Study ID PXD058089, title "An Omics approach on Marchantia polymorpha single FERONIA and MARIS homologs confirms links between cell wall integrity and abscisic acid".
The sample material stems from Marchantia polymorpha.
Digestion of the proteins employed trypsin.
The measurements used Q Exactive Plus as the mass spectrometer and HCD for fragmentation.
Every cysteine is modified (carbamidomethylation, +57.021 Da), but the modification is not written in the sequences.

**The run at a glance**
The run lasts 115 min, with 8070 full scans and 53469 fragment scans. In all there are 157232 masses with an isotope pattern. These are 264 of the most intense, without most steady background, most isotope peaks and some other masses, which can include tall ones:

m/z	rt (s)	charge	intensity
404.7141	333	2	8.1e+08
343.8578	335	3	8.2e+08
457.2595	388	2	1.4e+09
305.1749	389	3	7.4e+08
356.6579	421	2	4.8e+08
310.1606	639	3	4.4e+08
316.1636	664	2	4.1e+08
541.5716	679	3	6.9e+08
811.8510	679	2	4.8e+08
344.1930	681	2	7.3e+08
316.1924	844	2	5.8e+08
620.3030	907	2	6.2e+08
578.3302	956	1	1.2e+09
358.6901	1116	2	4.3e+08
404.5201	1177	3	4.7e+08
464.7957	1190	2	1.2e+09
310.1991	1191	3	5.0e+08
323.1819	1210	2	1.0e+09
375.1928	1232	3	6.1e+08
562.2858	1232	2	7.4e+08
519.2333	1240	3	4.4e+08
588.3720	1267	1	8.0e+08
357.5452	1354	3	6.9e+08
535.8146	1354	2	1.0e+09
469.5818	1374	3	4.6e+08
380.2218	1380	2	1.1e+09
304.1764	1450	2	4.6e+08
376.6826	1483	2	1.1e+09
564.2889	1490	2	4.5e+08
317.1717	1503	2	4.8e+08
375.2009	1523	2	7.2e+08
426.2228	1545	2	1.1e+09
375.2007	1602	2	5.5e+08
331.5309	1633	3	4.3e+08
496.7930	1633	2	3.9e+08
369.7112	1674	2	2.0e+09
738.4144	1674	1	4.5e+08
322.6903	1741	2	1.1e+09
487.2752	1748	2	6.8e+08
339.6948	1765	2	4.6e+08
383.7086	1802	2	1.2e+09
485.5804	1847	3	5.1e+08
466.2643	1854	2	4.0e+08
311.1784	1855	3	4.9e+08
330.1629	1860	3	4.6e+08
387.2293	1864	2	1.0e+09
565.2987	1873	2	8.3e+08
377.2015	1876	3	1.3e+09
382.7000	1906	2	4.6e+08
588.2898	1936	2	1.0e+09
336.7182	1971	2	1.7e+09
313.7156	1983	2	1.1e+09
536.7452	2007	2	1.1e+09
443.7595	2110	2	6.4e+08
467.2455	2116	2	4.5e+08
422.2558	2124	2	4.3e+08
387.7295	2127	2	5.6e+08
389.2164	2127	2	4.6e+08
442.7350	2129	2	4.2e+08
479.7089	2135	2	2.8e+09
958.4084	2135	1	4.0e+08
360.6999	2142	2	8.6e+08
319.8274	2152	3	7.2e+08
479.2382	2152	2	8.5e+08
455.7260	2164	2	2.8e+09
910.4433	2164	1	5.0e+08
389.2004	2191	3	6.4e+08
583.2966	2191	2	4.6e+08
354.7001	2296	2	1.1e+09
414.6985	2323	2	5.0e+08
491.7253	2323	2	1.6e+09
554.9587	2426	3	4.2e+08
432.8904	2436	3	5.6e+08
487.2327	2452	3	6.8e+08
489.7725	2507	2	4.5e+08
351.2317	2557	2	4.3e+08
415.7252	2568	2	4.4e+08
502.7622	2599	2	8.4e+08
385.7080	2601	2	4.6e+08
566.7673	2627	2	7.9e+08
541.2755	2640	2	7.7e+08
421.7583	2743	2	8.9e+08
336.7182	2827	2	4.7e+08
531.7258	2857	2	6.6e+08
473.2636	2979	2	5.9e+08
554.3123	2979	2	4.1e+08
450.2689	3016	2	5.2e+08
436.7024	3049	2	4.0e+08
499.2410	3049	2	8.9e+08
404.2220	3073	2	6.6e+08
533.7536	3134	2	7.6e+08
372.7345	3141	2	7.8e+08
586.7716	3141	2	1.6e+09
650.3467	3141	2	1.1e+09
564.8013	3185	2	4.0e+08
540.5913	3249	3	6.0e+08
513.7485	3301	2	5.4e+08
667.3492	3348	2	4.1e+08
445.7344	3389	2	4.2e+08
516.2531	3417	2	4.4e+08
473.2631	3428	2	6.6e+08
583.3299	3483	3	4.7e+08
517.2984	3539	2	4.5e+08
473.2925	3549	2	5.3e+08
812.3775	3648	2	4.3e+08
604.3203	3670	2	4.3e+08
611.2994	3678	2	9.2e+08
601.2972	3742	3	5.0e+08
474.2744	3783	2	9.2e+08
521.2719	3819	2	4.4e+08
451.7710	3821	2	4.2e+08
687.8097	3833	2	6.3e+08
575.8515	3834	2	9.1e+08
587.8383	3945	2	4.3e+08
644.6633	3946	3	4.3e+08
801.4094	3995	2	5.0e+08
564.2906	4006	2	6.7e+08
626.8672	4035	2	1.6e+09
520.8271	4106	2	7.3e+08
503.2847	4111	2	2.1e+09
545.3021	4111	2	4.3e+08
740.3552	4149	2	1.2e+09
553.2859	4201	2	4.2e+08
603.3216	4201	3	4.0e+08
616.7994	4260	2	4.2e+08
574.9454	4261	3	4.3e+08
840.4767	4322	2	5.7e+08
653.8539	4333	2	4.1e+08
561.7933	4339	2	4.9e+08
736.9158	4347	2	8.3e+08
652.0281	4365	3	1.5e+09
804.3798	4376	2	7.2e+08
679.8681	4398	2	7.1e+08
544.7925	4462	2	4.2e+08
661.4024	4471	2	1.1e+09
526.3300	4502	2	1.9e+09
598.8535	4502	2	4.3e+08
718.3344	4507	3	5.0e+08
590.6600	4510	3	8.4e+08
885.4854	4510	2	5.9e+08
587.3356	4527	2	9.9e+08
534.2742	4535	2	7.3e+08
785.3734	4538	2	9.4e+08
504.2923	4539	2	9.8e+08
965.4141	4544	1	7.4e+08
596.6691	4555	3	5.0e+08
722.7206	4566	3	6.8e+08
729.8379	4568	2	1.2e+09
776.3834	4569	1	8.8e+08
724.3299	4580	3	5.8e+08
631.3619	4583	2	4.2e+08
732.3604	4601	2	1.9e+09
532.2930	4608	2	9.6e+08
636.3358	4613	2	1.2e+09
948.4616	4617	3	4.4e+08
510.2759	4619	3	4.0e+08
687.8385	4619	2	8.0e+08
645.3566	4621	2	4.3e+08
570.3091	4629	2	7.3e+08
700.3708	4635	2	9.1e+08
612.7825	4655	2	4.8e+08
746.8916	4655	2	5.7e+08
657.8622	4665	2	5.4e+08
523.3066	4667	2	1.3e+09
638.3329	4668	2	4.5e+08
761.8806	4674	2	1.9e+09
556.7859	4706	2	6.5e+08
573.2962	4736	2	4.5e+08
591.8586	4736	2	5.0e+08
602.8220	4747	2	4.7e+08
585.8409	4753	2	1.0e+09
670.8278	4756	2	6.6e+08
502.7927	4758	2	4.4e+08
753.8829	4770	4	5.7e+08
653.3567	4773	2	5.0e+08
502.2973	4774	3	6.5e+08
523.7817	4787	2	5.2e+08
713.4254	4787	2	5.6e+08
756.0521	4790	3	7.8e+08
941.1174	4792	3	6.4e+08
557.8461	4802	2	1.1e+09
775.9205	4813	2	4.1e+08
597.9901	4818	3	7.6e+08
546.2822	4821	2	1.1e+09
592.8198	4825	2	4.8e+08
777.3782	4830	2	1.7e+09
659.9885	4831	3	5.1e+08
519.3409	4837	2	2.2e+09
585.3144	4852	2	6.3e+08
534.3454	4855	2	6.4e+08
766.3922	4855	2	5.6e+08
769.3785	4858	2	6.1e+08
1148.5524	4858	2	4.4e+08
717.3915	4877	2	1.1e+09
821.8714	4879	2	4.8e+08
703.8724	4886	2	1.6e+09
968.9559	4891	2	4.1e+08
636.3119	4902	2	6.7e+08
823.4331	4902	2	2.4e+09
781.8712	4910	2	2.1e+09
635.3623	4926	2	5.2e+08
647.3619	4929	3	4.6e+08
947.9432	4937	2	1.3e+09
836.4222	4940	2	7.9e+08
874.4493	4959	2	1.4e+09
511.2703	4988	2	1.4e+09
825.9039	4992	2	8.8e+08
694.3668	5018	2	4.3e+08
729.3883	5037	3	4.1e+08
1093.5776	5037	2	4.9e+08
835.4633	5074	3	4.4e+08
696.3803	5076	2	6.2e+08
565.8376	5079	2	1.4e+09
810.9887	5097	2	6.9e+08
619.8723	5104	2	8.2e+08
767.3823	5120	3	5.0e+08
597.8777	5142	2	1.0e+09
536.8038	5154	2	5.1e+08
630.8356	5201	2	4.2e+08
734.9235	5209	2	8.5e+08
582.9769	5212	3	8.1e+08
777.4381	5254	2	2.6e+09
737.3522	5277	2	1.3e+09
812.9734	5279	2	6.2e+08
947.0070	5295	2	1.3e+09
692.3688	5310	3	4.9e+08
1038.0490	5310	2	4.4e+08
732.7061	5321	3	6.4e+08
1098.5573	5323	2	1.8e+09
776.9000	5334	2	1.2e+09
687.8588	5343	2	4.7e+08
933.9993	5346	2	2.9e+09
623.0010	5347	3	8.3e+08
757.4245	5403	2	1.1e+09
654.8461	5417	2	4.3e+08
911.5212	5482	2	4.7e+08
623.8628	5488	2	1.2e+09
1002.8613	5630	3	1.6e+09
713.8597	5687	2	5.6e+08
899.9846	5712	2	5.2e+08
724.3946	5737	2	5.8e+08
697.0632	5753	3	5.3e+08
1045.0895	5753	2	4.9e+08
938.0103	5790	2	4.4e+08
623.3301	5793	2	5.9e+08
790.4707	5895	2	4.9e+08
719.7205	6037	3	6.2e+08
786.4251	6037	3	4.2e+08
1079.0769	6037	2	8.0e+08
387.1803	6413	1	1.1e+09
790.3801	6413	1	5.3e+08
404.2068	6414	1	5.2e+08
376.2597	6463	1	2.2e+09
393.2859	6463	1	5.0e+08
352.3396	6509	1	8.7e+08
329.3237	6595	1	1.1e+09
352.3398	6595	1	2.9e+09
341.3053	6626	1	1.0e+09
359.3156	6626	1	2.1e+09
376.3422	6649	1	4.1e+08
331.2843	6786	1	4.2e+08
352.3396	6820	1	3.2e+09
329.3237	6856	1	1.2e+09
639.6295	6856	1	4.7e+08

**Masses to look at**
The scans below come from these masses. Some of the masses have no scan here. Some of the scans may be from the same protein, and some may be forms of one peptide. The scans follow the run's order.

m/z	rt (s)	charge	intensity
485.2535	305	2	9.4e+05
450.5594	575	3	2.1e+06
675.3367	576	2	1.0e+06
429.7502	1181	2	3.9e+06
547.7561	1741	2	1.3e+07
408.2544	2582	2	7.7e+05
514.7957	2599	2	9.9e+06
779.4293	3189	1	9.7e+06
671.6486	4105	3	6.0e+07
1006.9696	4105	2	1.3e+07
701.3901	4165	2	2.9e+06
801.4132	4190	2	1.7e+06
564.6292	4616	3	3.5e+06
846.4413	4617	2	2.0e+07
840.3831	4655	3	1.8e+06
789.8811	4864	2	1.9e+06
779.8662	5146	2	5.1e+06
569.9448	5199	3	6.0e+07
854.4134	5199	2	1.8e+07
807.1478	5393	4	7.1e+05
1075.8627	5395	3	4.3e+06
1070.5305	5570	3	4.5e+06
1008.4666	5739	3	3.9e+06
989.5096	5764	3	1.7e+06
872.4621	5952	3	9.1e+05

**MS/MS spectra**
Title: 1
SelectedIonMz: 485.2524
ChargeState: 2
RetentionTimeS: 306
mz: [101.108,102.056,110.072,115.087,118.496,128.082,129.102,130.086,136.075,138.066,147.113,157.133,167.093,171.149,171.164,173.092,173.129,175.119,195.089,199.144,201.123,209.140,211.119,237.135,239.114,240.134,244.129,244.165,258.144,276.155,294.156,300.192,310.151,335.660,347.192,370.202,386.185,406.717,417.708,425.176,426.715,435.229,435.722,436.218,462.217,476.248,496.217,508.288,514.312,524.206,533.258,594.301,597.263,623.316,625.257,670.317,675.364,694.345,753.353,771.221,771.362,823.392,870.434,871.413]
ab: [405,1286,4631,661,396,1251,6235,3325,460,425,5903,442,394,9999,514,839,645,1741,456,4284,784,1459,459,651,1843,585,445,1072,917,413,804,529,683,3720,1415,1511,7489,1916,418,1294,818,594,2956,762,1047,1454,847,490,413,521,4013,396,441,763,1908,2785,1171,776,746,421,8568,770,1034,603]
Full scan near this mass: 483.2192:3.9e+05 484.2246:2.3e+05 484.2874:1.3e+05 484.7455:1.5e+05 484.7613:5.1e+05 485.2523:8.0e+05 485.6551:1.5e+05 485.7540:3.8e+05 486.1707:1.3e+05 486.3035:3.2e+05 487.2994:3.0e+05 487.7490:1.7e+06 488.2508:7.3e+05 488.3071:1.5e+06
Peptide call: VVTHADAEK [very high, 99%]
Annotated peaks: [(101.108, "immonium K"), (102.056, "immonium E"), (110.072, "immonium H"), (129.102, "y1-H2O"), (130.086, "y1-NH3"), (147.113, "y1"), (171.149, "a2"), (173.129, "int VT-CO"), (199.144, "b2"), (201.123, "int VT"), (211.119, "int TH-CO"), (239.114, "int TH"), (258.144, "y2-H2O"), (276.155, "y2"), (300.192, "b3"), (310.151, "int THA"), (335.660, "y6++"), (347.192, "y3"), (386.185, "y7++"), (425.176, "int THAD"), (426.715, "y8-H2O++"), (435.722, "y8++"), (462.217, "y4"), (476.248, "precursor-H2O++"), (508.288, "b5"), (533.258, "y5"), (623.316, "b6"), (670.317, "y6"), (694.345, "b7"), (753.353, "y7-H2O"), (771.362, "y7"), (823.392, "b8"), (870.434, "y8")]

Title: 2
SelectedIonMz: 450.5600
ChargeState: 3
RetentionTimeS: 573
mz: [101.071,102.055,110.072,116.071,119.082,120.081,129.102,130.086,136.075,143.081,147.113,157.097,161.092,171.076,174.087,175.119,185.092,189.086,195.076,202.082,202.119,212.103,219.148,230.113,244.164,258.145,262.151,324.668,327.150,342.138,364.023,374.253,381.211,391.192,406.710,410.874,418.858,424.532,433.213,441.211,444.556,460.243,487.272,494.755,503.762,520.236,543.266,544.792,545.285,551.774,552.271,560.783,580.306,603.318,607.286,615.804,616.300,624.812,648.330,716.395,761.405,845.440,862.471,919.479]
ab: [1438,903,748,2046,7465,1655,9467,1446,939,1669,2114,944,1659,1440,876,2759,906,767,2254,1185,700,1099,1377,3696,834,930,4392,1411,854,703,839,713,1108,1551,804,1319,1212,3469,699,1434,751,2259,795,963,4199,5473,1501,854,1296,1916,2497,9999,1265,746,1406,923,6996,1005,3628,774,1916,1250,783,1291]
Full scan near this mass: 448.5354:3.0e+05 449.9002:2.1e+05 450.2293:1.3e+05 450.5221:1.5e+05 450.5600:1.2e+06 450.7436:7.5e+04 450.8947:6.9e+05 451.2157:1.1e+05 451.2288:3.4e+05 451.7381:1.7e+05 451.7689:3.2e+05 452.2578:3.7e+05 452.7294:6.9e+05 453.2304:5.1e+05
Peptide call: TQNSGTLKEESR [very high, 99%]
Annotated peaks: [(101.071, "immonium Q"), (102.055, "immonium E"), (174.087, "int NS-CO"), (175.119, "y1"), (202.082, "int NS"), (202.119, "a2"), (212.103, "b2-H2O"), (230.113, "b2"), (258.145, "int KE"), (262.151, "y2"), (324.668, "y5++"), (381.211, "y6++"), (391.192, "y3"), (444.556, "precursor-H2O+++"), (460.243, "y8++"), (494.755, "y9-H2O++"), (503.762, "y9++"), (520.236, "y4"), (551.774, "y10-H2O++"), (552.271, "y10-NH3++"), (560.783, "y10++"), (615.804, "y11-H2O++"), (616.300, "y11-NH3++"), (624.812, "y11++"), (648.330, "y5"), (845.440, "y7-NH3"), (919.479, "y8")]

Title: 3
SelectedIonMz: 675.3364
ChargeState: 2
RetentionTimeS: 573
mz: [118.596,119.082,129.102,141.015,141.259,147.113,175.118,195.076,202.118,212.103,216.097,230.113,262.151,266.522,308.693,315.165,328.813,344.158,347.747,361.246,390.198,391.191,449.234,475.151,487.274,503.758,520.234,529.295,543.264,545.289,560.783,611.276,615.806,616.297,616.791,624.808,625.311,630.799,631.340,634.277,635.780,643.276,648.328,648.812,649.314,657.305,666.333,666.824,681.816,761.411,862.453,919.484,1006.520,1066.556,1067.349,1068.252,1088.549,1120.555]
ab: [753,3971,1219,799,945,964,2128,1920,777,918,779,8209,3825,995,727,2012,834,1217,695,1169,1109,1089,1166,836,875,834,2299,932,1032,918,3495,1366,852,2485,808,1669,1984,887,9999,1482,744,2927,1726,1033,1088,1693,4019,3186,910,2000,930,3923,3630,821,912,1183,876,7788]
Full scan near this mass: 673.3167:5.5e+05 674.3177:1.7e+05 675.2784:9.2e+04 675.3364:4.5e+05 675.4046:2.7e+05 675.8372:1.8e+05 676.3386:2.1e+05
Same neutral mass as scan 2, at another charge and at about the same time. Recurring here: scan 2's y2, y3, y4, y5, y8, y9++, y10++ and y11++.
Peptide call: TQNSGTLKEESR [very high, 99%]
Annotated peaks: [(175.118, "y1"), (202.118, "a2"), (212.103, "b2-H2O"), (230.113, "b2"), (262.151, "y2"), (344.158, "b3"), (391.191, "y3"), (503.758, "y9++"), (520.234, "y4"), (560.783, "y10++"), (615.806, "y11-H2O++"), (616.297, "y11-NH3++"), (624.808, "y11++"), (625.311, "y11++ 13C"), (648.328, "y5"), (666.333, "precursor-H2O++"), (666.824, "precursor-NH3++"), (761.411, "y6"), (862.453, "y7"), (919.484, "y8"), (1006.520, "y9"), (1120.555, "y10")]

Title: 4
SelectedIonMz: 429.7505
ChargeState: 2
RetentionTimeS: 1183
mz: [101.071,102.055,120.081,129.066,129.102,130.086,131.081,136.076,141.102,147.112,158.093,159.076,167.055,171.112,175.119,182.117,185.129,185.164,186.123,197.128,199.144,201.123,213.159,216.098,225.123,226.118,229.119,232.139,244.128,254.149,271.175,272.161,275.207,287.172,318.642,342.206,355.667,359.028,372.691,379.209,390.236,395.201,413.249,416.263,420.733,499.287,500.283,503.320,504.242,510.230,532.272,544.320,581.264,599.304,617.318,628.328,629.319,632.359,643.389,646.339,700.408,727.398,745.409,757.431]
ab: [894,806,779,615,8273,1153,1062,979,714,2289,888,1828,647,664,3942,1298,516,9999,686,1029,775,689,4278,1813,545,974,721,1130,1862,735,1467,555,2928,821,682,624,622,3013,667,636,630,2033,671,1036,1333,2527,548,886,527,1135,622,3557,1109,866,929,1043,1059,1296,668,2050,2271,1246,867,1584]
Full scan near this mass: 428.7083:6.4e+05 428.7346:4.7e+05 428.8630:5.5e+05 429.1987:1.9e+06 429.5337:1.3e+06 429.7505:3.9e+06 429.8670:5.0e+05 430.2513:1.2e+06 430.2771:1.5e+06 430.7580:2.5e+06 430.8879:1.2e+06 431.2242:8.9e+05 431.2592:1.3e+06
Peptide call: TGGRAAAVR [low, 50%] / LVEADALK [very low, 25%] / anything else [very low, 25%]
Annotated peaks, taking the likeliest candidate: [(131.081, "a2"), (158.093, "y1-NH3"), (159.076, "b2"), (175.119, "y1"), (216.098, "b3"), (342.206, "y7-NH3++"), (416.263, "y4"), (643.389, "y6"), (700.408, "y7"), (757.431, "y8")]

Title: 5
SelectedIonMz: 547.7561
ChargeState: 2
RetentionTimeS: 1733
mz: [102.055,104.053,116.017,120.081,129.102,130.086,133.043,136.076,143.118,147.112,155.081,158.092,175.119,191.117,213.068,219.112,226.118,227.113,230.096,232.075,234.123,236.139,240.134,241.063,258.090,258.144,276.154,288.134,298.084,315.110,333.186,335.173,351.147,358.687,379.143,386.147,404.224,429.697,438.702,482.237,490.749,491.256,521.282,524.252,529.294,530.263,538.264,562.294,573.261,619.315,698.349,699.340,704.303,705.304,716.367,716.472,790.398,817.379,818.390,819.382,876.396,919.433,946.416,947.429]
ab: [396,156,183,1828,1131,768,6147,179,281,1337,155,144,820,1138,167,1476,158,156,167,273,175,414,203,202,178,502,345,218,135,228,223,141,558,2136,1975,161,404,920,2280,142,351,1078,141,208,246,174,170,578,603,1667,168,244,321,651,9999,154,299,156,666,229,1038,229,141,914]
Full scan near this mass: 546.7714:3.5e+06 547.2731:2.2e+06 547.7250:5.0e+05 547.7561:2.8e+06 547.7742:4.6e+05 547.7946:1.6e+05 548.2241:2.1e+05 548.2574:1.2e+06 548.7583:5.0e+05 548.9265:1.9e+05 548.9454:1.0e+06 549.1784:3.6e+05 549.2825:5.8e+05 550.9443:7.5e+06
Peptide call: FACPGASASAR [very high, 99%]
Annotated peaks: [(120.081, "immonium F"), (133.043, "immonium C(cam)"), (155.081, "int PG"), (158.092, "y1-NH3"), (175.119, "y1"), (191.117, "a2"), (219.112, "b2"), (226.118, "int PGA"), (230.096, "int CP-CO"), (232.075, "int AC"), (258.090, "int CP"), (315.110, "int CPG"), (333.186, "y3"), (351.147, "a3"), (358.687, "y8++"), (379.143, "b3"), (386.147, "int ACPG"), (404.224, "y4"), (429.697, "y9-H2O++"), (438.702, "y9++"), (491.256, "y5"), (562.294, "y6"), (619.315, "y7"), (698.349, "y8-H2O"), (699.340, "y8-NH3"), (716.367, "y8"), (876.396, "y9"), (947.429, "y10")]

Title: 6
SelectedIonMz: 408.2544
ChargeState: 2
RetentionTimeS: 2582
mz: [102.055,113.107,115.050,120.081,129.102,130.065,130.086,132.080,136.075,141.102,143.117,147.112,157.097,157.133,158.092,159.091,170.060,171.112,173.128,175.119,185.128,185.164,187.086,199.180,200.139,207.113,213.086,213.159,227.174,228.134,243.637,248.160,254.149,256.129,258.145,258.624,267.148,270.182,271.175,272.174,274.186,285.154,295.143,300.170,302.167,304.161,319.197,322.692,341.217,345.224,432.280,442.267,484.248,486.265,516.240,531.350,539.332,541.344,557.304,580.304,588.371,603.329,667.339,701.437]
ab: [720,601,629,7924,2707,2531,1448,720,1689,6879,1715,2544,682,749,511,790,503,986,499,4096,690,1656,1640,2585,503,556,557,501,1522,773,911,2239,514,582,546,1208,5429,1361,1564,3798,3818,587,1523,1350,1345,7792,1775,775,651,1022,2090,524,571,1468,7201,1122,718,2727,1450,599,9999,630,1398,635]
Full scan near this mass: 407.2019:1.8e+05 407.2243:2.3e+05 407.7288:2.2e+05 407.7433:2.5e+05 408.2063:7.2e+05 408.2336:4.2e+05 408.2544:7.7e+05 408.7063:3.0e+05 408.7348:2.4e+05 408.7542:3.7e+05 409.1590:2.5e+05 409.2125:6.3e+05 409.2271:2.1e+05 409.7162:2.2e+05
Peptide call: GGIGVLATK [very high, 99%]
Annotated peaks: [(115.050, "b2"), (129.102, "y1-H2O"), (130.086, "y1-NH3"), (147.112, "y1"), (200.139, "a3"), (228.134, "b3"), (248.160, "y2"), (267.148, "b4-H2O"), (270.182, "int IGV"), (285.154, "b4"), (302.167, "y3-NH3"), (319.197, "y3"), (341.217, "int GVLA"), (432.280, "y4"), (531.350, "y5"), (588.371, "y6")]

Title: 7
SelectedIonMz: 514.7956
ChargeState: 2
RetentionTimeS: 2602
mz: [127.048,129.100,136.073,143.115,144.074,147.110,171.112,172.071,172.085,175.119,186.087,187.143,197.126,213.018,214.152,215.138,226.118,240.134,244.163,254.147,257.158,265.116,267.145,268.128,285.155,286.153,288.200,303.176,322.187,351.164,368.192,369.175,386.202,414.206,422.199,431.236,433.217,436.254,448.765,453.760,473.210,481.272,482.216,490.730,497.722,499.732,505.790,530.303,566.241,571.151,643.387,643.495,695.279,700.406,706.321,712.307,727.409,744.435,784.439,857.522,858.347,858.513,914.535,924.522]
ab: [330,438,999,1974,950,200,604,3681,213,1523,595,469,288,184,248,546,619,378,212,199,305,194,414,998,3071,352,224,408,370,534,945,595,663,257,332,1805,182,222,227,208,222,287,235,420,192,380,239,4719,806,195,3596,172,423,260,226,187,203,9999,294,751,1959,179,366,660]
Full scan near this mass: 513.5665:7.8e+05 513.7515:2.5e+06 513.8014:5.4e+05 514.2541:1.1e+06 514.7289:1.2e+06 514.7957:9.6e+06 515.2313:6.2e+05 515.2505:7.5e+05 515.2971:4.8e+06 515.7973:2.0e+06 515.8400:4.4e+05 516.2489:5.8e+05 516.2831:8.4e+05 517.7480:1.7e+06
Peptide call: NGLTIVQQR [very high, 99%]
Annotated peaks: [(144.074, "a2"), (171.112, "int GL"), (172.071, "b2"), (175.119, "y1"), (187.143, "int LT-CO"), (197.126, "int LT-H2O"), (215.138, "int LT"), (257.158, "a3"), (267.145, "b3-H2O"), (268.128, "b3-NH3"), (285.155, "b3"), (286.153, "y2-NH3"), (303.176, "y2"), (368.192, "b4-H2O"), (369.175, "b4-NH3"), (386.202, "b4"), (414.206, "y3-NH3"), (431.236, "y3"), (448.765, "y8-H2O++"), (481.272, "b5-H2O"), (505.790, "precursor-H2O++"), (530.303, "y4"), (643.387, "y5"), (727.409, "y6-NH3"), (744.435, "y6"), (857.522, "y7"), (914.535, "y8")]

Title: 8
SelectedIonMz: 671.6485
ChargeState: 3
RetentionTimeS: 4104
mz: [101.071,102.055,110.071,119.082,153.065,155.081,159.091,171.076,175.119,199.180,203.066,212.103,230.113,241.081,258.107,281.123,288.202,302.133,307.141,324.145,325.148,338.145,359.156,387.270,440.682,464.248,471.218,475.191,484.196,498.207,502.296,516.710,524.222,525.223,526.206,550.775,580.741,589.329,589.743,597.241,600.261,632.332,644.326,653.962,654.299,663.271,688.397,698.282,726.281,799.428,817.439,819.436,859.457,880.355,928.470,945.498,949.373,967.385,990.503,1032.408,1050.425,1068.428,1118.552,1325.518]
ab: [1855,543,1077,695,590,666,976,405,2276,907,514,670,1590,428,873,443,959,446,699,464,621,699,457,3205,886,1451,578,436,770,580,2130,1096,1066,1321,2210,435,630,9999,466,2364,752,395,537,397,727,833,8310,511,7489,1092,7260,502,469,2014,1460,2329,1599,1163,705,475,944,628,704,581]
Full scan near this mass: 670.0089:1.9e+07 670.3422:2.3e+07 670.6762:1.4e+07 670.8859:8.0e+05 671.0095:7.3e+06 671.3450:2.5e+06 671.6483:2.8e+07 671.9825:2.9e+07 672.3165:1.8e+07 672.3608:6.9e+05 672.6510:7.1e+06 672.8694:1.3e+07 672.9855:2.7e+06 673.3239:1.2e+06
Peptide call: SDWHAEPGSTQEVSDVLR [very high, 99%]
Annotated peaks: [(101.071, "immonium Q"), (102.055, "immonium E"), (110.071, "immonium H"), (155.081, "int PG"), (159.091, "immonium W"), (175.119, "y1"), (203.066, "b2"), (212.103, "int TQ-H2O"), (230.113, "int TQ"), (258.107, "int QE"), (288.202, "y2"), (302.133, "int VSD"), (324.145, "int WH"), (338.145, "int HAE"), (359.156, "int TQE"), (387.270, "y3"), (440.682, "b8++"), (464.248, "y8-H2O++"), (471.218, "int PGSTQ"), (475.191, "b9-H2O++"), (484.196, "b9++"), (498.207, "a4"), (502.296, "y4"), (524.222, "int WHAE"), (526.206, "b4"), (589.329, "y5"), (589.743, "b11-H2O++"), (597.241, "b5"), (600.261, "int PGSTQE"), (644.326, "y12++"), (663.271, "b12++"), (688.397, "y6"), (698.282, "a6"), (726.281, "b6"), (799.428, "y7-H2O"), (817.439, "y7"), (880.355, "b8"), (928.470, "y8-NH3"), (945.498, "y8"), (949.373, "b9-H2O"), (967.385, "b9"), (1050.425, "b10-H2O"), (1068.428, "b10")]

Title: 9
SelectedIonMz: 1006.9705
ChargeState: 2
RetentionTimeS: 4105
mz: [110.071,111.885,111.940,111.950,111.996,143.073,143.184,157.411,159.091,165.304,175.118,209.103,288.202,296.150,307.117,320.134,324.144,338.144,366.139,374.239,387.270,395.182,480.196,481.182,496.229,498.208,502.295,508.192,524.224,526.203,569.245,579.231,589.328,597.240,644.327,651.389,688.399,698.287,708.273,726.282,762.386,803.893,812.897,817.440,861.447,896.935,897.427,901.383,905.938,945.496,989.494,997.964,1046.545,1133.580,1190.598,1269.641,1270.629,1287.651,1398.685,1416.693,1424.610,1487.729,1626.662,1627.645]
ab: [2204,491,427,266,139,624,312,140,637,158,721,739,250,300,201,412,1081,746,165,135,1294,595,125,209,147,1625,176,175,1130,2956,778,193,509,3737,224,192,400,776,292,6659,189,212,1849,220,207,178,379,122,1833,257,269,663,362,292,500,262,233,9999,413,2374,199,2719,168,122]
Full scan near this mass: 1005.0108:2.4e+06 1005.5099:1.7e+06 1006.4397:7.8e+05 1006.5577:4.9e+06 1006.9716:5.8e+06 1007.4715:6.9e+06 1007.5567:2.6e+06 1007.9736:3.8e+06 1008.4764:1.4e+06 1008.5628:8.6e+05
The same neutral mass as scan 8, in a different charge state and at about the same time. Shared peaks include scan 8's y2, y3, y4, y5, y6, y7, y8 and y12++.
Peptide call: SDWHAEPGSTQEVSDVLR [very high, 99%]
Annotated peaks: [(110.071, "immonium H"), (159.091, "immonium W"), (175.118, "y1"), (209.103, "int HA"), (288.202, "y2"), (296.150, "int WH-CO"), (320.134, "int HAE-H2O"), (324.144, "int WH"), (338.144, "int HAE"), (387.270, "y3"), (395.182, "int WHA"), (498.208, "a4"), (502.295, "y4"), (508.192, "b4-H2O"), (524.224, "int WHAE"), (526.203, "b4"), (569.245, "a5"), (579.231, "b5-H2O"), (589.328, "y5"), (597.240, "b5"), (644.327, "y12++"), (688.399, "y6"), (698.287, "a6"), (708.273, "b6-H2O"), (726.282, "b6"), (803.893, "y15-H2O++"), (812.897, "y15++"), (817.440, "y7"), (896.935, "y16-H2O++"), (897.427, "y16-NH3++"), (905.938, "y16++"), (945.496, "y8"), (997.964, "precursor-H2O++"), (1046.545, "y9"), (1133.580, "y10"), (1190.598, "y11"), (1269.641, "y12-H2O"), (1270.629, "y12-NH3"), (1287.651, "y12"), (1398.685, "y13-H2O"), (1416.693, "y13"), (1424.610, "b13"), (1487.729, "y14"), (1626.662, "b15")]

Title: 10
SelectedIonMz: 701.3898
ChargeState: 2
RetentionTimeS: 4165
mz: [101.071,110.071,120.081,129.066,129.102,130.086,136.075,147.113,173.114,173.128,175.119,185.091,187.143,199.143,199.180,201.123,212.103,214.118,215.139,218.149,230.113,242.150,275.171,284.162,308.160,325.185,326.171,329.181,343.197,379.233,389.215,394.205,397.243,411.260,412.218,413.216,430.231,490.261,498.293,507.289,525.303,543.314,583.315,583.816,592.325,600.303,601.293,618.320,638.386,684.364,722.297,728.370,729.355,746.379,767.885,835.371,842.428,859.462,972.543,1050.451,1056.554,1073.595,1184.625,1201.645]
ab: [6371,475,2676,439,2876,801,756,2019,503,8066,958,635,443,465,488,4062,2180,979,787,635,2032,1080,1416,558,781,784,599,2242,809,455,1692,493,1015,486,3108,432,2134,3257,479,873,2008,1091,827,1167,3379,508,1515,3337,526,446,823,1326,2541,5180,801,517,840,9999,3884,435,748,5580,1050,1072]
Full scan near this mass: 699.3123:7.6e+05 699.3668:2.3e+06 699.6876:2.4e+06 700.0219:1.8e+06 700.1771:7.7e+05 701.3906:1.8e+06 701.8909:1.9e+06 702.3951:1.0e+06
Peptide call: SLQTLLQQTNGAK [very high, 99%]
Annotated peaks: [(101.071, "immonium Q"), (129.066, "int GA"), (129.102, "y1-H2O"), (130.086, "y1-NH3"), (147.113, "y1"), (173.128, "a2"), (187.143, "int TL-CO"), (201.123, "b2"), (212.103, "int QT-H2O"), (215.139, "int TL"), (218.149, "y2"), (230.113, "int QT"), (242.150, "int LQ"), (275.171, "y3"), (325.185, "int LQT-H2O"), (329.181, "b3"), (343.197, "int LQT"), (389.215, "y4"), (412.218, "b4-H2O"), (430.231, "b4"), (490.261, "y5"), (525.303, "b5-H2O"), (543.314, "b5"), (592.325, "y11-H2O++"), (600.303, "y6-H2O"), (601.293, "y6-NH3"), (618.320, "y6"), (638.386, "b6-H2O"), (728.370, "y7-H2O"), (729.355, "y7-NH3"), (746.379, "y7"), (842.428, "y8-NH3"), (859.462, "y8"), (972.543, "y9"), (1073.595, "y10"), (1184.625, "b11"), (1201.645, "y11")]

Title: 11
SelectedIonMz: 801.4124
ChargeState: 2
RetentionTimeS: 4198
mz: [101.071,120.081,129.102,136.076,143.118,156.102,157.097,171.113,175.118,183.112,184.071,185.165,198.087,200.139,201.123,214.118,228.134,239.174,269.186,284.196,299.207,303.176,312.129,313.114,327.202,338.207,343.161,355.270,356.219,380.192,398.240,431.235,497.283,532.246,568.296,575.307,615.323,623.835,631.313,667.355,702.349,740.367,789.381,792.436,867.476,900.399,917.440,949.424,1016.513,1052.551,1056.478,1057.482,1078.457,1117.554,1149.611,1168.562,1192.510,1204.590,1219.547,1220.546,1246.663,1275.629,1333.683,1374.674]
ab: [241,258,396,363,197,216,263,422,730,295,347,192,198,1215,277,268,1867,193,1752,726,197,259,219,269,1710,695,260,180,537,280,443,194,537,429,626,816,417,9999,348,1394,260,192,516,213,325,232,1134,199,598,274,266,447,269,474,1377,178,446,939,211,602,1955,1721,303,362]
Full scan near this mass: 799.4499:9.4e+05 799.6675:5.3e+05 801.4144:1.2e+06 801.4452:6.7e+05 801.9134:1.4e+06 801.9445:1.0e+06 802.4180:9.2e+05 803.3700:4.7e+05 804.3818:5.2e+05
Peptide call: NLVASTVQSAVQNDR [very high, 99%]
Annotated peaks: [(101.071, "immonium Q"), (175.118, "y1"), (200.139, "a2"), (228.134, "b2"), (284.196, "int LVA"), (299.207, "a3"), (327.202, "b3"), (398.240, "b4"), (532.246, "y4"), (631.313, "y5"), (702.349, "y6"), (789.381, "y7"), (917.440, "y8"), (1016.513, "y9"), (1117.554, "y10"), (1204.590, "y11"), (1275.629, "y12"), (1374.674, "y13")]

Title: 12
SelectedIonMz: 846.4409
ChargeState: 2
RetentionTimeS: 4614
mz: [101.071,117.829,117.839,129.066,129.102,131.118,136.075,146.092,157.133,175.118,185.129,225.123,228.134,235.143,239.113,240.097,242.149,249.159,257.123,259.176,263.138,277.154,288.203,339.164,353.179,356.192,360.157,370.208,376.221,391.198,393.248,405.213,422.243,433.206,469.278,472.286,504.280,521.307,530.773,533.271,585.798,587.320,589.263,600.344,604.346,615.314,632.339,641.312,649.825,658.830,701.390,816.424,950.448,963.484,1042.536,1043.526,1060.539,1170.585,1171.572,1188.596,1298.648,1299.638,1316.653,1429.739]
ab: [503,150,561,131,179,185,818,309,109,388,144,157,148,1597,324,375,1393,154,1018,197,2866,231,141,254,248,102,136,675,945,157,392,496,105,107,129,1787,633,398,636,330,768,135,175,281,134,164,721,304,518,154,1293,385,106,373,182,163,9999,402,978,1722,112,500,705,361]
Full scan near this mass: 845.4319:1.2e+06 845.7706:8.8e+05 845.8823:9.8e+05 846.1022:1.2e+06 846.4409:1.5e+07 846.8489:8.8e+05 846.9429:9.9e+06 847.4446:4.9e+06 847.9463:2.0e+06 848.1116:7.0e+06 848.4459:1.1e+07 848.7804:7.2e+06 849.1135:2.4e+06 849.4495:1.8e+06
Peptide call: VYLQQPFDTQPSLR [very high, 99%]
Annotated peaks: [(101.071, "immonium Q"), (136.075, "immonium Y"), (175.118, "y1"), (235.143, "a2"), (242.149, "int LQ"), (249.159, "int YL-CO"), (257.123, "int QQ"), (263.138, "b2"), (277.154, "int YL"), (288.203, "y2"), (360.157, "int PFD"), (370.208, "int LQQ"), (376.221, "b3"), (405.213, "int YLQ"), (472.286, "y4"), (504.280, "b4"), (530.773, "y9++"), (533.271, "int YLQQ"), (585.798, "y10-H2O++"), (589.263, "int PFDTQ"), (600.344, "y5"), (604.346, "a5"), (615.314, "b5-NH3"), (632.339, "b5"), (649.825, "y11-H2O++"), (658.830, "y11++"), (701.390, "y6"), (816.424, "y7"), (963.484, "y8"), (1042.536, "y9-H2O"), (1060.539, "y9"), (1170.585, "y10-H2O"), (1171.572, "y10-NH3"), (1188.596, "y10"), (1298.648, "y11-H2O"), (1299.638, "b11-H2O"), (1316.653, "y11"), (1429.739, "y12")]

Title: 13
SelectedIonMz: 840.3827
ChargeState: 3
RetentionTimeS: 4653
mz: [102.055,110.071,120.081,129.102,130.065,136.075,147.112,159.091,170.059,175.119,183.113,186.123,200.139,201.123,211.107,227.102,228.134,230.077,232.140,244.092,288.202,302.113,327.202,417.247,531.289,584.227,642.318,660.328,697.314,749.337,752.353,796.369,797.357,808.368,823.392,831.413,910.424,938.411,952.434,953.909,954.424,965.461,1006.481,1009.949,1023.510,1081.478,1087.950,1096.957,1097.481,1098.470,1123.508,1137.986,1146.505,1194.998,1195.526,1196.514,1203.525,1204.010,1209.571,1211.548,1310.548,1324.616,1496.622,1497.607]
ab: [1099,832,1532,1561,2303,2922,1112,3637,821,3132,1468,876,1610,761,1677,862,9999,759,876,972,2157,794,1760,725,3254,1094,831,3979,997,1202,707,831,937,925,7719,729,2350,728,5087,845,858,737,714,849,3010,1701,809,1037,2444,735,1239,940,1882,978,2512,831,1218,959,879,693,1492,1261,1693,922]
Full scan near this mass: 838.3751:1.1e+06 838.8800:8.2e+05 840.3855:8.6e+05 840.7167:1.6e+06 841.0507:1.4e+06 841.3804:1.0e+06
Peptide call: INVTSEHEIWDNEEYENELR [very high, 99%]
Annotated peaks: [(102.055, "immonium E"), (110.071, "immonium H"), (136.075, "immonium Y"), (159.091, "immonium W"), (175.119, "y1"), (183.113, "int VT-H2O"), (200.139, "a2"), (201.123, "int VT"), (211.107, "b2-NH3"), (228.134, "b2"), (230.077, "int DN"), (244.092, "int NE"), (288.202, "y2"), (302.113, "int WD"), (327.202, "b3"), (417.247, "y3"), (531.289, "y4"), (642.318, "y5-H2O"), (660.328, "y5"), (823.392, "y6"), (910.424, "b8"), (938.411, "y14++"), (952.434, "y7"), (1006.481, "b9-NH3"), (1023.510, "b9"), (1081.478, "y8"), (1137.986, "y18-NH3++"), (1146.505, "y18++"), (1195.526, "y9"), (1203.525, "y19++"), (1310.548, "y10"), (1324.616, "b11"), (1496.622, "y11")]

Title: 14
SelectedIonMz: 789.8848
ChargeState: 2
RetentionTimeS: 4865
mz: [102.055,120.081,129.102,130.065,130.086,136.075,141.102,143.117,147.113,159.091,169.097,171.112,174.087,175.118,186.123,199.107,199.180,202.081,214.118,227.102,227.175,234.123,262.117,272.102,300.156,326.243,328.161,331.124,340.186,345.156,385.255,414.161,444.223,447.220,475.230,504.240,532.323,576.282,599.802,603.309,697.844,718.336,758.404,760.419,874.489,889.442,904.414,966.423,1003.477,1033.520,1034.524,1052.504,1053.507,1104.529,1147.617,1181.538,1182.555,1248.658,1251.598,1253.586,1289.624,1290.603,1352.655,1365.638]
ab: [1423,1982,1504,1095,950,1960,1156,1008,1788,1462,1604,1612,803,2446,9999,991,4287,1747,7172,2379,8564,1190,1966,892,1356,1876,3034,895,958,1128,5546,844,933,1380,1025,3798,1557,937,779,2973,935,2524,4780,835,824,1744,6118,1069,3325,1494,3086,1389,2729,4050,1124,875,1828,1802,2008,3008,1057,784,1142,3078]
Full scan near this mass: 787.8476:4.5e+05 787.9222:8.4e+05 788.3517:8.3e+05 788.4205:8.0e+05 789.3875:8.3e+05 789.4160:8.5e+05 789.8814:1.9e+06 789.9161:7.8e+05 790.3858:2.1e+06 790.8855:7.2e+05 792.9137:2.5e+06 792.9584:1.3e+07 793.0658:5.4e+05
Peptide call: NVNFTVWDVGGQDK [very high, 99%]
Annotated peaks: [(120.081, "immonium F"), (129.102, "y1-H2O"), (130.086, "y1-NH3"), (147.113, "y1"), (159.091, "immonium W"), (186.123, "a2"), (214.118, "b2"), (234.123, "int NF-CO"), (262.117, "int NF"), (328.161, "b3"), (447.220, "y4"), (475.230, "b4"), (504.240, "y5"), (576.282, "b5"), (603.309, "y6"), (718.336, "y7"), (904.414, "y8"), (1003.477, "y9"), (1104.529, "y10"), (1251.598, "y11"), (1365.638, "y12")]
Probable co-eluting peptide: LLVAEYMPNDTLAK, 2+, precursor 789.42. Ions: b2 227.175, b3 326.243, y7 758.404, y8 889.442, y9 1052.504

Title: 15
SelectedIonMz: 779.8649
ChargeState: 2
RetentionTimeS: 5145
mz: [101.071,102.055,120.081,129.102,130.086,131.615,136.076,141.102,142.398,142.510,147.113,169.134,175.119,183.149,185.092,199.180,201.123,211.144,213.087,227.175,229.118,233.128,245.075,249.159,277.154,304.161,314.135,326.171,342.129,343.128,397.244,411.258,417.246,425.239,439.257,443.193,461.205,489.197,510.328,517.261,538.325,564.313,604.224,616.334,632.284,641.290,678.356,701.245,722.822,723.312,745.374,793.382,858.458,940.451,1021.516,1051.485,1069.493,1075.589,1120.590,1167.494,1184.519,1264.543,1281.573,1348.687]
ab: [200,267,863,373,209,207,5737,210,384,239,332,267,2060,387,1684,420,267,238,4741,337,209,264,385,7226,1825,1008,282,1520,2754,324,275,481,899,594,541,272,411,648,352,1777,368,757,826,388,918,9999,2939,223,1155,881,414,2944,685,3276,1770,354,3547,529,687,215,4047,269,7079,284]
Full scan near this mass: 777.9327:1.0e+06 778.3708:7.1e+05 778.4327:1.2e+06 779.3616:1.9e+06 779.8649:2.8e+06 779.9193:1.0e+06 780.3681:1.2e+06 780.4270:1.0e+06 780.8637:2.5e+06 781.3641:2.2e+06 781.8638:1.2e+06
Peptide call: IYPDEFDNFLER at M+1 [very high, 99%]
Annotated peaks: [(102.055, "immonium E"), (120.081, "immonium F"), (136.076, "immonium Y"), (175.119, "y1"), (185.092, "int PD-CO"), (213.087, "int PD"), (245.075, "int DE"), (249.159, "a2"), (277.154, "b2"), (304.161, "y2"), (342.129, "int PDE"), (417.246, "y3"), (489.197, "int PDEF"), (564.313, "y4"), (604.224, "int PDEFD"), (632.284, "y10-H2O++"), (641.290, "y10++"), (678.356, "y5"), (722.822, "y11++"), (793.382, "y6"), (940.451, "y7"), (1051.485, "y8-H2O"), (1069.493, "y8"), (1167.494, "y9-NH3"), (1184.519, "y9"), (1264.543, "y10-NH3"), (1281.573, "y10")]

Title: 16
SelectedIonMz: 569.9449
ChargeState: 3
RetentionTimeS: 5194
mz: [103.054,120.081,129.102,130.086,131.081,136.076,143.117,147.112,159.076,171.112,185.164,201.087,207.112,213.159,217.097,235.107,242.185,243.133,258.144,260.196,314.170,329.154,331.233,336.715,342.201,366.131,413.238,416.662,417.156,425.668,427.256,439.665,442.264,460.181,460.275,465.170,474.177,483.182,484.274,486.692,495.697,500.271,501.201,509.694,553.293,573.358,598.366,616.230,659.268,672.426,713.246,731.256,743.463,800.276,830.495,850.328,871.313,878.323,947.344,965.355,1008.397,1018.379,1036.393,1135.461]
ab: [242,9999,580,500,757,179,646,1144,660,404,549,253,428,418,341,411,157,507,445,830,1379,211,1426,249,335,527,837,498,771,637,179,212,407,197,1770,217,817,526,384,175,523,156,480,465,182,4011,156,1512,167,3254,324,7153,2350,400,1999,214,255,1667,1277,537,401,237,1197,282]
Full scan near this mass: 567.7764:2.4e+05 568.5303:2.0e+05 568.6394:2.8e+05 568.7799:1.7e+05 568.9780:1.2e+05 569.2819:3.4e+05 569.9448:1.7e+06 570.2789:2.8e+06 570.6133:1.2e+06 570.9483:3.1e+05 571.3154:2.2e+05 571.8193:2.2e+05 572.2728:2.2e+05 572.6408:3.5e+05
Peptide call: DGRGDDDFSAVIEALK [very high, 99%]
Annotated peaks: [(120.081, "immonium F"), (129.102, "y1-H2O"), (130.086, "y1-NH3"), (131.081, "int SA-CO"), (143.117, "int AV-CO"), (147.112, "y1"), (159.076, "int SA"), (171.112, "int AV"), (185.164, "int VI-CO"), (201.087, "int EA"), (207.112, "int FS-CO"), (213.159, "int VI"), (217.097, "int FS-H2O"), (235.107, "int FS"), (242.185, "y2-H2O"), (243.133, "int IE"), (258.144, "int SAV"), (260.196, "y2"), (314.170, "int IEA"), (329.154, "b3"), (331.233, "y3"), (336.715, "y6++"), (342.201, "int VIE"), (366.131, "b7++"), (413.238, "int AVIE"), (427.256, "int IEAL"), (439.665, "b8++"), (442.264, "y4-H2O"), (460.275, "y4"), (474.177, "b9-H2O++"), (483.182, "b9++"), (501.201, "b5"), (509.694, "b10-H2O++"), (573.358, "y5"), (616.230, "b6"), (672.426, "y6"), (713.246, "b7-H2O"), (731.256, "b7"), (743.463, "y7"), (830.495, "y8"), (850.328, "a8"), (878.323, "b8"), (947.344, "b9-H2O"), (965.355, "b9"), (1008.397, "a10"), (1018.379, "b10-H2O"), (1036.393, "b10"), (1135.461, "b11")]

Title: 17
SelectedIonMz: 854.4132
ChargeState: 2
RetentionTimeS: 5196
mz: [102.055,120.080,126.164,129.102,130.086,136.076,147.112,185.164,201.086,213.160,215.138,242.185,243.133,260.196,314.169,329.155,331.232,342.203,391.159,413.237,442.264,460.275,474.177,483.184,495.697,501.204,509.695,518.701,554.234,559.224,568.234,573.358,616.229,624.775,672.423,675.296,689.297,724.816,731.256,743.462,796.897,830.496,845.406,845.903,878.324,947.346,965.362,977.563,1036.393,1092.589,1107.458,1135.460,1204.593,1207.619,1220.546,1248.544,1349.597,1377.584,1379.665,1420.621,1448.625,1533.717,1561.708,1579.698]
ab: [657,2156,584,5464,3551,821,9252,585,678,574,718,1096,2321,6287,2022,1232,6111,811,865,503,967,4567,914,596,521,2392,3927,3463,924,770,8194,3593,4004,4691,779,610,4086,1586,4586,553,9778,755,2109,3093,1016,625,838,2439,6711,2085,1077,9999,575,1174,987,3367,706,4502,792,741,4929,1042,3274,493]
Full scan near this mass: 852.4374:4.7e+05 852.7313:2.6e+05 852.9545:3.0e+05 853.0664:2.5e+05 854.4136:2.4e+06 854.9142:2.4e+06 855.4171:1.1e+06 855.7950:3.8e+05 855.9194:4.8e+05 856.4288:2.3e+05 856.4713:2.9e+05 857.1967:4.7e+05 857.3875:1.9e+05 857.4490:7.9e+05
The same neutral mass as scan 16, at another charge and at about the same time. Recurring here: scan 16's y1, y2, y3, y4, y5, y6, y7 and y8.
Peptide call: DGRGDDDFSAVIEALK [very high, 99%]
Annotated peaks: [(102.055, "immonium E"), (120.080, "immonium F"), (129.102, "y1-H2O"), (130.086, "y1-NH3"), (147.112, "y1"), (185.164, "int VI-CO"), (201.086, "int EA"), (213.160, "int VI"), (215.138, "int IE-CO"), (242.185, "y2-H2O"), (243.133, "int IE"), (260.196, "y2"), (314.169, "int IEA"), (329.155, "b3"), (331.232, "y3"), (342.203, "int VIE"), (413.237, "int AVIE"), (442.264, "y4-H2O"), (460.275, "y4"), (474.177, "b9-H2O++"), (483.184, "b9++"), (501.204, "b5"), (509.695, "b10-H2O++"), (518.701, "b10++"), (559.224, "b11-H2O++"), (568.234, "b11++"), (573.358, "y5"), (616.229, "b6"), (624.775, "b12++"), (672.423, "y6"), (689.297, "b13++"), (724.816, "b14++"), (731.256, "b7"), (743.462, "y7"), (796.897, "y15++"), (830.496, "y8"), (845.406, "precursor-H2O++"), (845.903, "precursor-NH3++"), (878.324, "b8"), (947.346, "b9-H2O"), (965.362, "b9"), (977.563, "y9"), (1036.393, "b10"), (1092.589, "y10"), (1107.458, "a11"), (1135.460, "b11"), (1207.619, "y11"), (1220.546, "a12"), (1248.544, "b12"), (1349.597, "a13"), (1377.584, "b13"), (1379.665, "y13"), (1420.621, "a14"), (1448.625, "b14"), (1533.717, "a15"), (1561.708, "b15")]

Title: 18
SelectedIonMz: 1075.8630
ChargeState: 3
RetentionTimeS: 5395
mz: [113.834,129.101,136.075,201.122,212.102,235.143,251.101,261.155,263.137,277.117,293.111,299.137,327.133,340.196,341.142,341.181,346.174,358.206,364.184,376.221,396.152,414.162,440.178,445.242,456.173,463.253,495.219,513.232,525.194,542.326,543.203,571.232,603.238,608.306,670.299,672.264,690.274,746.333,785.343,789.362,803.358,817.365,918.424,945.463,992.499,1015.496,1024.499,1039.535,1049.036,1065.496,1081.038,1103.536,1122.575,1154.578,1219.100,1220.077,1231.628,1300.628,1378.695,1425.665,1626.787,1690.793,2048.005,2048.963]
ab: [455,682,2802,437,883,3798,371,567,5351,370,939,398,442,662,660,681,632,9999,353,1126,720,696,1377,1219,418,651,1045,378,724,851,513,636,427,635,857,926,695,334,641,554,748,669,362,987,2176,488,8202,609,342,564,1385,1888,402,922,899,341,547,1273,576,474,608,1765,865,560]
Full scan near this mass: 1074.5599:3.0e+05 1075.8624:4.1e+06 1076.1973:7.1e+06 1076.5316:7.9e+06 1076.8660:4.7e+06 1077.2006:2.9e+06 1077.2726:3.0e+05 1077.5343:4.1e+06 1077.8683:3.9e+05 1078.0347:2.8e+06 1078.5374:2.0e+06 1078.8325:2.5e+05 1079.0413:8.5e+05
Peptide call: YVISYYEFIPAGDTEVFKPM[Oxidation]TTDAIPNK [very high, 99%]
Annotated peaks: [(129.101, "y1-H2O"), (136.075, "immonium Y"), (201.122, "int IS"), (212.102, "int PN"), (235.143, "a2"), (251.101, "int SY"), (261.155, "y2"), (263.137, "b2"), (277.117, "int EF"), (293.111, "int YE"), (299.137, "int YY-CO"), (327.133, "int YY"), (340.196, "y3-H2O"), (341.142, "int PAGD"), (341.181, "y3-NH3"), (346.174, "int ISY-H2O"), (358.206, "y3"), (364.184, "int ISY"), (376.221, "b3"), (396.152, "int SYY-H2O"), (414.162, "int SYY"), (440.178, "int YEF"), (445.242, "b4-H2O"), (456.173, "int YYE"), (463.253, "b4"), (542.326, "y5"), (543.203, "int SYYE"), (571.232, "int PAGDTE"), (603.238, "int YYEF"), (608.306, "b5-H2O"), (918.424, "b7"), (992.499, "y19-CH4SO++"), (1015.496, "y19-H2O++"), (1024.499, "y19++"), (1039.535, "y10-CH4SO"), (1049.036, "y20-CH4SO++"), (1065.496, "b8"), (1081.038, "y20++"), (1103.536, "y10"), (1122.575, "y21-CH4SO++"), (1154.578, "y21++"), (1219.100, "y22++"), (1231.628, "y11"), (1300.628, "y23++"), (1378.695, "y12"), (1425.665, "y25++"), (2048.005, "y19")]

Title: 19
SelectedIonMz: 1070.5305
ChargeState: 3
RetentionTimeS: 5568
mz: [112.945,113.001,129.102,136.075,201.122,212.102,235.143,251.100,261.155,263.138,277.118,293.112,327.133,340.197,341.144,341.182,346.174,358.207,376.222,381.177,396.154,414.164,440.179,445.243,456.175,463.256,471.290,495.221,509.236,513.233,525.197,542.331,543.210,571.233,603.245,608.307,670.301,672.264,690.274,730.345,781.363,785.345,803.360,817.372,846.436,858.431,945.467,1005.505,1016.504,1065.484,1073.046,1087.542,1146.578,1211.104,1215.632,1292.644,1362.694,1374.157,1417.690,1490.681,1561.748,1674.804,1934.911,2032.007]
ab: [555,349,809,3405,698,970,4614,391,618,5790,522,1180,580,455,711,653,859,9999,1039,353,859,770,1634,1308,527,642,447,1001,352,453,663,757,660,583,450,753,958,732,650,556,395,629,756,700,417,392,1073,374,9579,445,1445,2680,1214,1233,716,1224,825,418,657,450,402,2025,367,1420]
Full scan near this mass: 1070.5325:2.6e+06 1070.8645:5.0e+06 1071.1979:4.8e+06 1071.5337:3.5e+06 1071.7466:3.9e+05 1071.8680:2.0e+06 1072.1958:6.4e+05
Compared with scan 18, the neutral mass is about 16.00 Da lighter. The peaks in common include that scan's b2, b3, b4, b8, y2, y3 and y5. Shifted by that mass, divided by the ion's charge: scan 18's y10 to 1087.542, y11 to 1215.632, y12 to 1362.694, y19 to 2032.007, y19++ to 1016.504.
Peptide call: YVISYYEFIPAGDTEVFKPMTTDAIPNK [very high, 99%]
Annotated peaks: [(129.102, "y1-H2O"), (136.075, "immonium Y"), (201.122, "int IS"), (212.102, "int PN"), (235.143, "a2"), (251.100, "int SY"), (261.155, "y2"), (263.138, "b2"), (277.118, "int EF"), (293.112, "int YE"), (327.133, "int YY"), (340.197, "y3-H2O"), (341.144, "int PAGD"), (341.182, "y3-NH3"), (358.207, "y3"), (376.222, "b3"), (396.154, "int SYY-H2O"), (414.164, "int SYY"), (440.179, "int YEF"), (445.243, "b4-H2O"), (456.175, "int YYE"), (463.256, "b4"), (471.290, "y4"), (542.331, "y5"), (543.210, "int SYYE"), (571.233, "int PAGDTE"), (603.245, "int YYEF"), (608.307, "b5-H2O"), (846.436, "y15++"), (1016.504, "y19++"), (1065.484, "b8"), (1073.046, "y20++"), (1087.542, "y10"), (1146.578, "y21++"), (1211.104, "y22++"), (1215.632, "y11"), (1292.644, "y23++"), (1362.694, "y12"), (1374.157, "y24++"), (1417.690, "y25++"), (2032.007, "y19")]

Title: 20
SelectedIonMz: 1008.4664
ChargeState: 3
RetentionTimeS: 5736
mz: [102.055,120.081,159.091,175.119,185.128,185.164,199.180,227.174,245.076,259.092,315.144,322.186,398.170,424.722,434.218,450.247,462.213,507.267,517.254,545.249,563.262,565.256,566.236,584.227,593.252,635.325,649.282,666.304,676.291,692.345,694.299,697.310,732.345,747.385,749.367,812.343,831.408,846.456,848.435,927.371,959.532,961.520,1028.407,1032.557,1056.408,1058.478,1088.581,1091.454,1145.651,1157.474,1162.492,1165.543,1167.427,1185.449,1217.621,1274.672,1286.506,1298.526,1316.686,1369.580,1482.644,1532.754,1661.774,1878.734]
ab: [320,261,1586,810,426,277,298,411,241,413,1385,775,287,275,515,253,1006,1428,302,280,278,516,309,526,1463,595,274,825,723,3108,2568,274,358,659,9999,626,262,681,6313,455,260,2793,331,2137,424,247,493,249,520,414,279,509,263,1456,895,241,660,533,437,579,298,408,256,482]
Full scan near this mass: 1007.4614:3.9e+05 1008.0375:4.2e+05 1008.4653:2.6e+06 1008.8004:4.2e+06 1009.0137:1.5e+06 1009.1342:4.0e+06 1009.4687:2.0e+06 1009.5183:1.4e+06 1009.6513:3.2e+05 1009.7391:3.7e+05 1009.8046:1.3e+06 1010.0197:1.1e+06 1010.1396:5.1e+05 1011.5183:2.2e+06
Peptide call: GAWFMTPDGQADLDDEELAIVGGQGQFR [very high, 99%]
Annotated peaks: [(102.055, "immonium E"), (120.081, "immonium F"), (159.091, "immonium W"), (175.119, "y1"), (185.128, "int LA"), (245.076, "int DE"), (259.092, "int EE"), (315.144, "b3"), (322.186, "y2"), (424.722, "y8++"), (434.218, "a4"), (450.247, "y3"), (462.213, "b4"), (507.267, "y4"), (565.256, "a5"), (584.227, "int PDGQAD"), (593.252, "b5"), (635.325, "y5"), (666.304, "a6"), (676.291, "b6-H2O"), (692.345, "y6"), (694.299, "b6"), (732.345, "y7-NH3"), (749.367, "y7"), (831.408, "y8-NH3"), (848.435, "y8"), (961.520, "y9"), (1032.557, "y10"), (1091.454, "b10"), (1145.651, "y11"), (1162.492, "b11"), (1165.543, "y22++"), (1274.672, "y12"), (1878.734, "b17")]

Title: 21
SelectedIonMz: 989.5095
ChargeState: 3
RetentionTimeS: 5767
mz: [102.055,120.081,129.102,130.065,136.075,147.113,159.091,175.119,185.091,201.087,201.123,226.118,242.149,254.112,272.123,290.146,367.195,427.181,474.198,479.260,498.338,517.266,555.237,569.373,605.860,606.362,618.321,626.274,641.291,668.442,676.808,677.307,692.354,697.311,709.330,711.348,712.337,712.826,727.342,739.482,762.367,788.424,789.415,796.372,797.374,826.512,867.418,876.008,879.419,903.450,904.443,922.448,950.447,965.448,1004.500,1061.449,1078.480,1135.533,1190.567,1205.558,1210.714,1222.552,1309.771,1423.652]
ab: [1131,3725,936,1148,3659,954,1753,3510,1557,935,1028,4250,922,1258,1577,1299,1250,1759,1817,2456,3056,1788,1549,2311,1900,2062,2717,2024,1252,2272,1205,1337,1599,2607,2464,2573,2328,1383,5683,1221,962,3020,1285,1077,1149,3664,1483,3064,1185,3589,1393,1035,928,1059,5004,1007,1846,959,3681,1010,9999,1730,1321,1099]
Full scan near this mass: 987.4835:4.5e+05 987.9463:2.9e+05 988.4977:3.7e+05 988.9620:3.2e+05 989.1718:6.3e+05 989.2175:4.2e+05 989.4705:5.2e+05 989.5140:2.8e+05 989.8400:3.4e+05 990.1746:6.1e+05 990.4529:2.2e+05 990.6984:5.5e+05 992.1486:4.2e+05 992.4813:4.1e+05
Peptide call: TFTTANNNDVFDSEVVPSSLSAVAPILR at M+2 [high, 90%]
Annotated peaks: [(102.055, "immonium E"), (120.081, "immonium F"), (175.119, "y1"), (242.149, "int AVA"), (254.112, "int PSS-H2O"), (272.123, "int PSS"), (498.338, "y4"), (569.373, "y5"), (605.860, "y12++"), (606.362, "y12++ 13C"), (668.442, "y6"), (739.482, "y7"), (826.512, "y8"), (1061.449, "b10-NH3"), (1078.480, "b10"), (1210.714, "y12"), (1309.771, "y13")]

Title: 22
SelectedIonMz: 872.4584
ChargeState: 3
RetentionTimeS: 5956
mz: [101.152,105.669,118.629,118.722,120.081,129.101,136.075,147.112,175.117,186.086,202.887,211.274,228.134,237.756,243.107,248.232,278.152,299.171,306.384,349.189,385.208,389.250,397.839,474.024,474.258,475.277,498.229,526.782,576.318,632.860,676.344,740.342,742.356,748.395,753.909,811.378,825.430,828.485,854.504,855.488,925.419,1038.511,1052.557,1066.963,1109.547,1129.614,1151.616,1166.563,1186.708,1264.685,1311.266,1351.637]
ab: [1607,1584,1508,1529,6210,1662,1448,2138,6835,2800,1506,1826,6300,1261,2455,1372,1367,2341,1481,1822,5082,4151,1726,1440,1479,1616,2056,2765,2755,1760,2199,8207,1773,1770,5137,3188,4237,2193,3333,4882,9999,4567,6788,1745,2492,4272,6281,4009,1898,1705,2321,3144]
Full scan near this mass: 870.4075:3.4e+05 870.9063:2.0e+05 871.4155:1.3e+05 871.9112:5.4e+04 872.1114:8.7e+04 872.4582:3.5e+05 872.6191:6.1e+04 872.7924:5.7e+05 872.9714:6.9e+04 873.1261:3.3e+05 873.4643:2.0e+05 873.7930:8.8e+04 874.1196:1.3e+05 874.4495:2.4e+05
Peptide call: VGLDPETIVQVIGQGAINAPM[Oxidation]FAMK [very high, 99%]
Annotated peaks: [(120.081, "immonium F"), (129.101, "a2"), (147.112, "y1"), (186.086, "int GQ"), (228.134, "int VQ"), (243.107, "int GQG"), (278.152, "y2"), (299.171, "int IGQ"), (349.189, "y3"), (385.208, "b4"), (676.344, "y6-CH4SO"), (740.342, "y6"), (811.378, "y7"), (825.430, "b8"), (925.419, "y8"), (1038.511, "y9"), (1052.557, "b10"), (1109.547, "y10"), (1151.616, "b11"), (1166.563, "y11"), (1351.637, "y13")]

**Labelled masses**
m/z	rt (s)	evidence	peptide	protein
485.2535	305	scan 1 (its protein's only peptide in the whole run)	VVTHADAEK	SMP domain-containing protein (A0A176W6I1) (rests on one peptide)
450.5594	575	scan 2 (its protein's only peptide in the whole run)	TQNSGTLKEESR	Transcription factor 25 (A0AAF6AUK2) (rests on one peptide)
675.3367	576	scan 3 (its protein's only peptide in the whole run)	TQNSGTLKEESR	Transcription factor 25 (A0AAF6AUK2) (rests on one peptide)
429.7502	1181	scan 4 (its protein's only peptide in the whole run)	TGGRAAAVR (only a guess)	F-box domain-containing protein (A0A176W5G6), if the peptide is right (rests on one peptide)
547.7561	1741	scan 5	FACPGASASAR	FAD-binding PCMH-type domain-containing protein (A0A2R6VXN8)
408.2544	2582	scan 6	GGIGVLATK	1,3-beta-glucan synthase (A0AAF6B4H1)
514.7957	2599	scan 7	NGLTIVQQR	Proteasome assembly chaperone 2 (A0AAF6BJS5)
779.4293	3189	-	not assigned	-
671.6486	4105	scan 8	SDWHAEPGSTQEVSDVLR	FAD-binding PCMH-type domain-containing protein (A0A2R6VXN8)
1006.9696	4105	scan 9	SDWHAEPGSTQEVSDVLR	FAD-binding PCMH-type domain-containing protein (A0A2R6VXN8)
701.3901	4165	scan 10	SLQTLLQQTNGAK	Proteasome assembly chaperone 2 (A0AAF6BJS5)
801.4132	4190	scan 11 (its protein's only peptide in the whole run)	NLVASTVQSAVQNDR	peroxidase (A0A176WQQ5) (rests on one peptide)
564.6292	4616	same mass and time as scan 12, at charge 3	VYLQQPFDTQPSLR	GRAM domain-containing protein (A0A176WL21)
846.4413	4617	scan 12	VYLQQPFDTQPSLR	GRAM domain-containing protein (A0A176WL21)
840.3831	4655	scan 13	INVTSEHEIWDNEEYENELR	1,3-beta-glucan synthase (A0AAF6B4H1)
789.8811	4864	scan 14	NVNFTVWDVGGQDK	a variant or close relative of ADP-ribosylation factor (A0A176WPZ1)
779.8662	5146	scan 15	IYPDEFDNFLER at M+1	1,3-beta-glucan synthase (A0AAF6B4H1)
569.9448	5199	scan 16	DGRGDDDFSAVIEALK	6-phosphogluconate dehydrogenase NADP-binding domain-containing protein (A0A176VJ23)
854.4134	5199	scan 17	DGRGDDDFSAVIEALK	6-phosphogluconate dehydrogenase NADP-binding domain-containing protein (A0A176VJ23)
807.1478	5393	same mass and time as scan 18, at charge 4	YVISYYEFIPAGDTEVFKPM[Oxidation]TTDAIPNK	Dirigent protein (A0A176VNV7)
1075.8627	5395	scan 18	YVISYYEFIPAGDTEVFKPM[Oxidation]TTDAIPNK	Dirigent protein (A0A176VNV7)
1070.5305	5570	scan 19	YVISYYEFIPAGDTEVFKPMTTDAIPNK	Dirigent protein (A0A176VNV7)
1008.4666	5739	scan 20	GAWFMTPDGQADLDDEELAIVGGQGQFR	Dirigent protein (A0A176VNV7)
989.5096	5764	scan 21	TFTTANNNDVFDSEVVPSSLSAVAPILR at M+2	1,3-beta-glucan synthase (A0AAF6B4H1)
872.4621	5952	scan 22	VGLDPETIVQVIGQGAINAPM[Oxidation]FAMK	6-phosphogluconate dehydrogenase NADP-binding domain-containing protein (A0A176VJ23)

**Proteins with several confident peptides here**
- Scans 5, 8 and 9: 2 peptides of FAD-binding PCMH-type domain-containing protein (MARPO_2307s0001, A0A2R6VXN8). These scans cover residues 21-38 and 62-72 of its 601 residues.
- Scans 6, 13, 15 and 21: 4 peptides of 1,3-beta-glucan synthase (Mp_3g24830, A0AAF6B4H1). These scans cover residues 101-128, 1205-1236 and 1800-1808 of its 2015 residues.
- Scans 7 and 10: 2 peptides of Proteasome assembly chaperone 2 (Mp_5g18590, A0AAF6BJS5). These scans cover residues 82-90 and 229-241 of its 266 residues.
- Scans 16, 17 and 22: 2 peptides of 6-phosphogluconate dehydrogenase NADP-binding domain-containing protein (AXG93_2338s1100, A0A176VJ23). These scans cover residues 279-303 and 355-370 of its 370 residues.
- Scans 18, 19 and 20: 2 peptides of Dirigent protein (AXG93_777s1060, A0A176VNV7). These scans cover residues 86-113 and 173-200 of its 268 residues.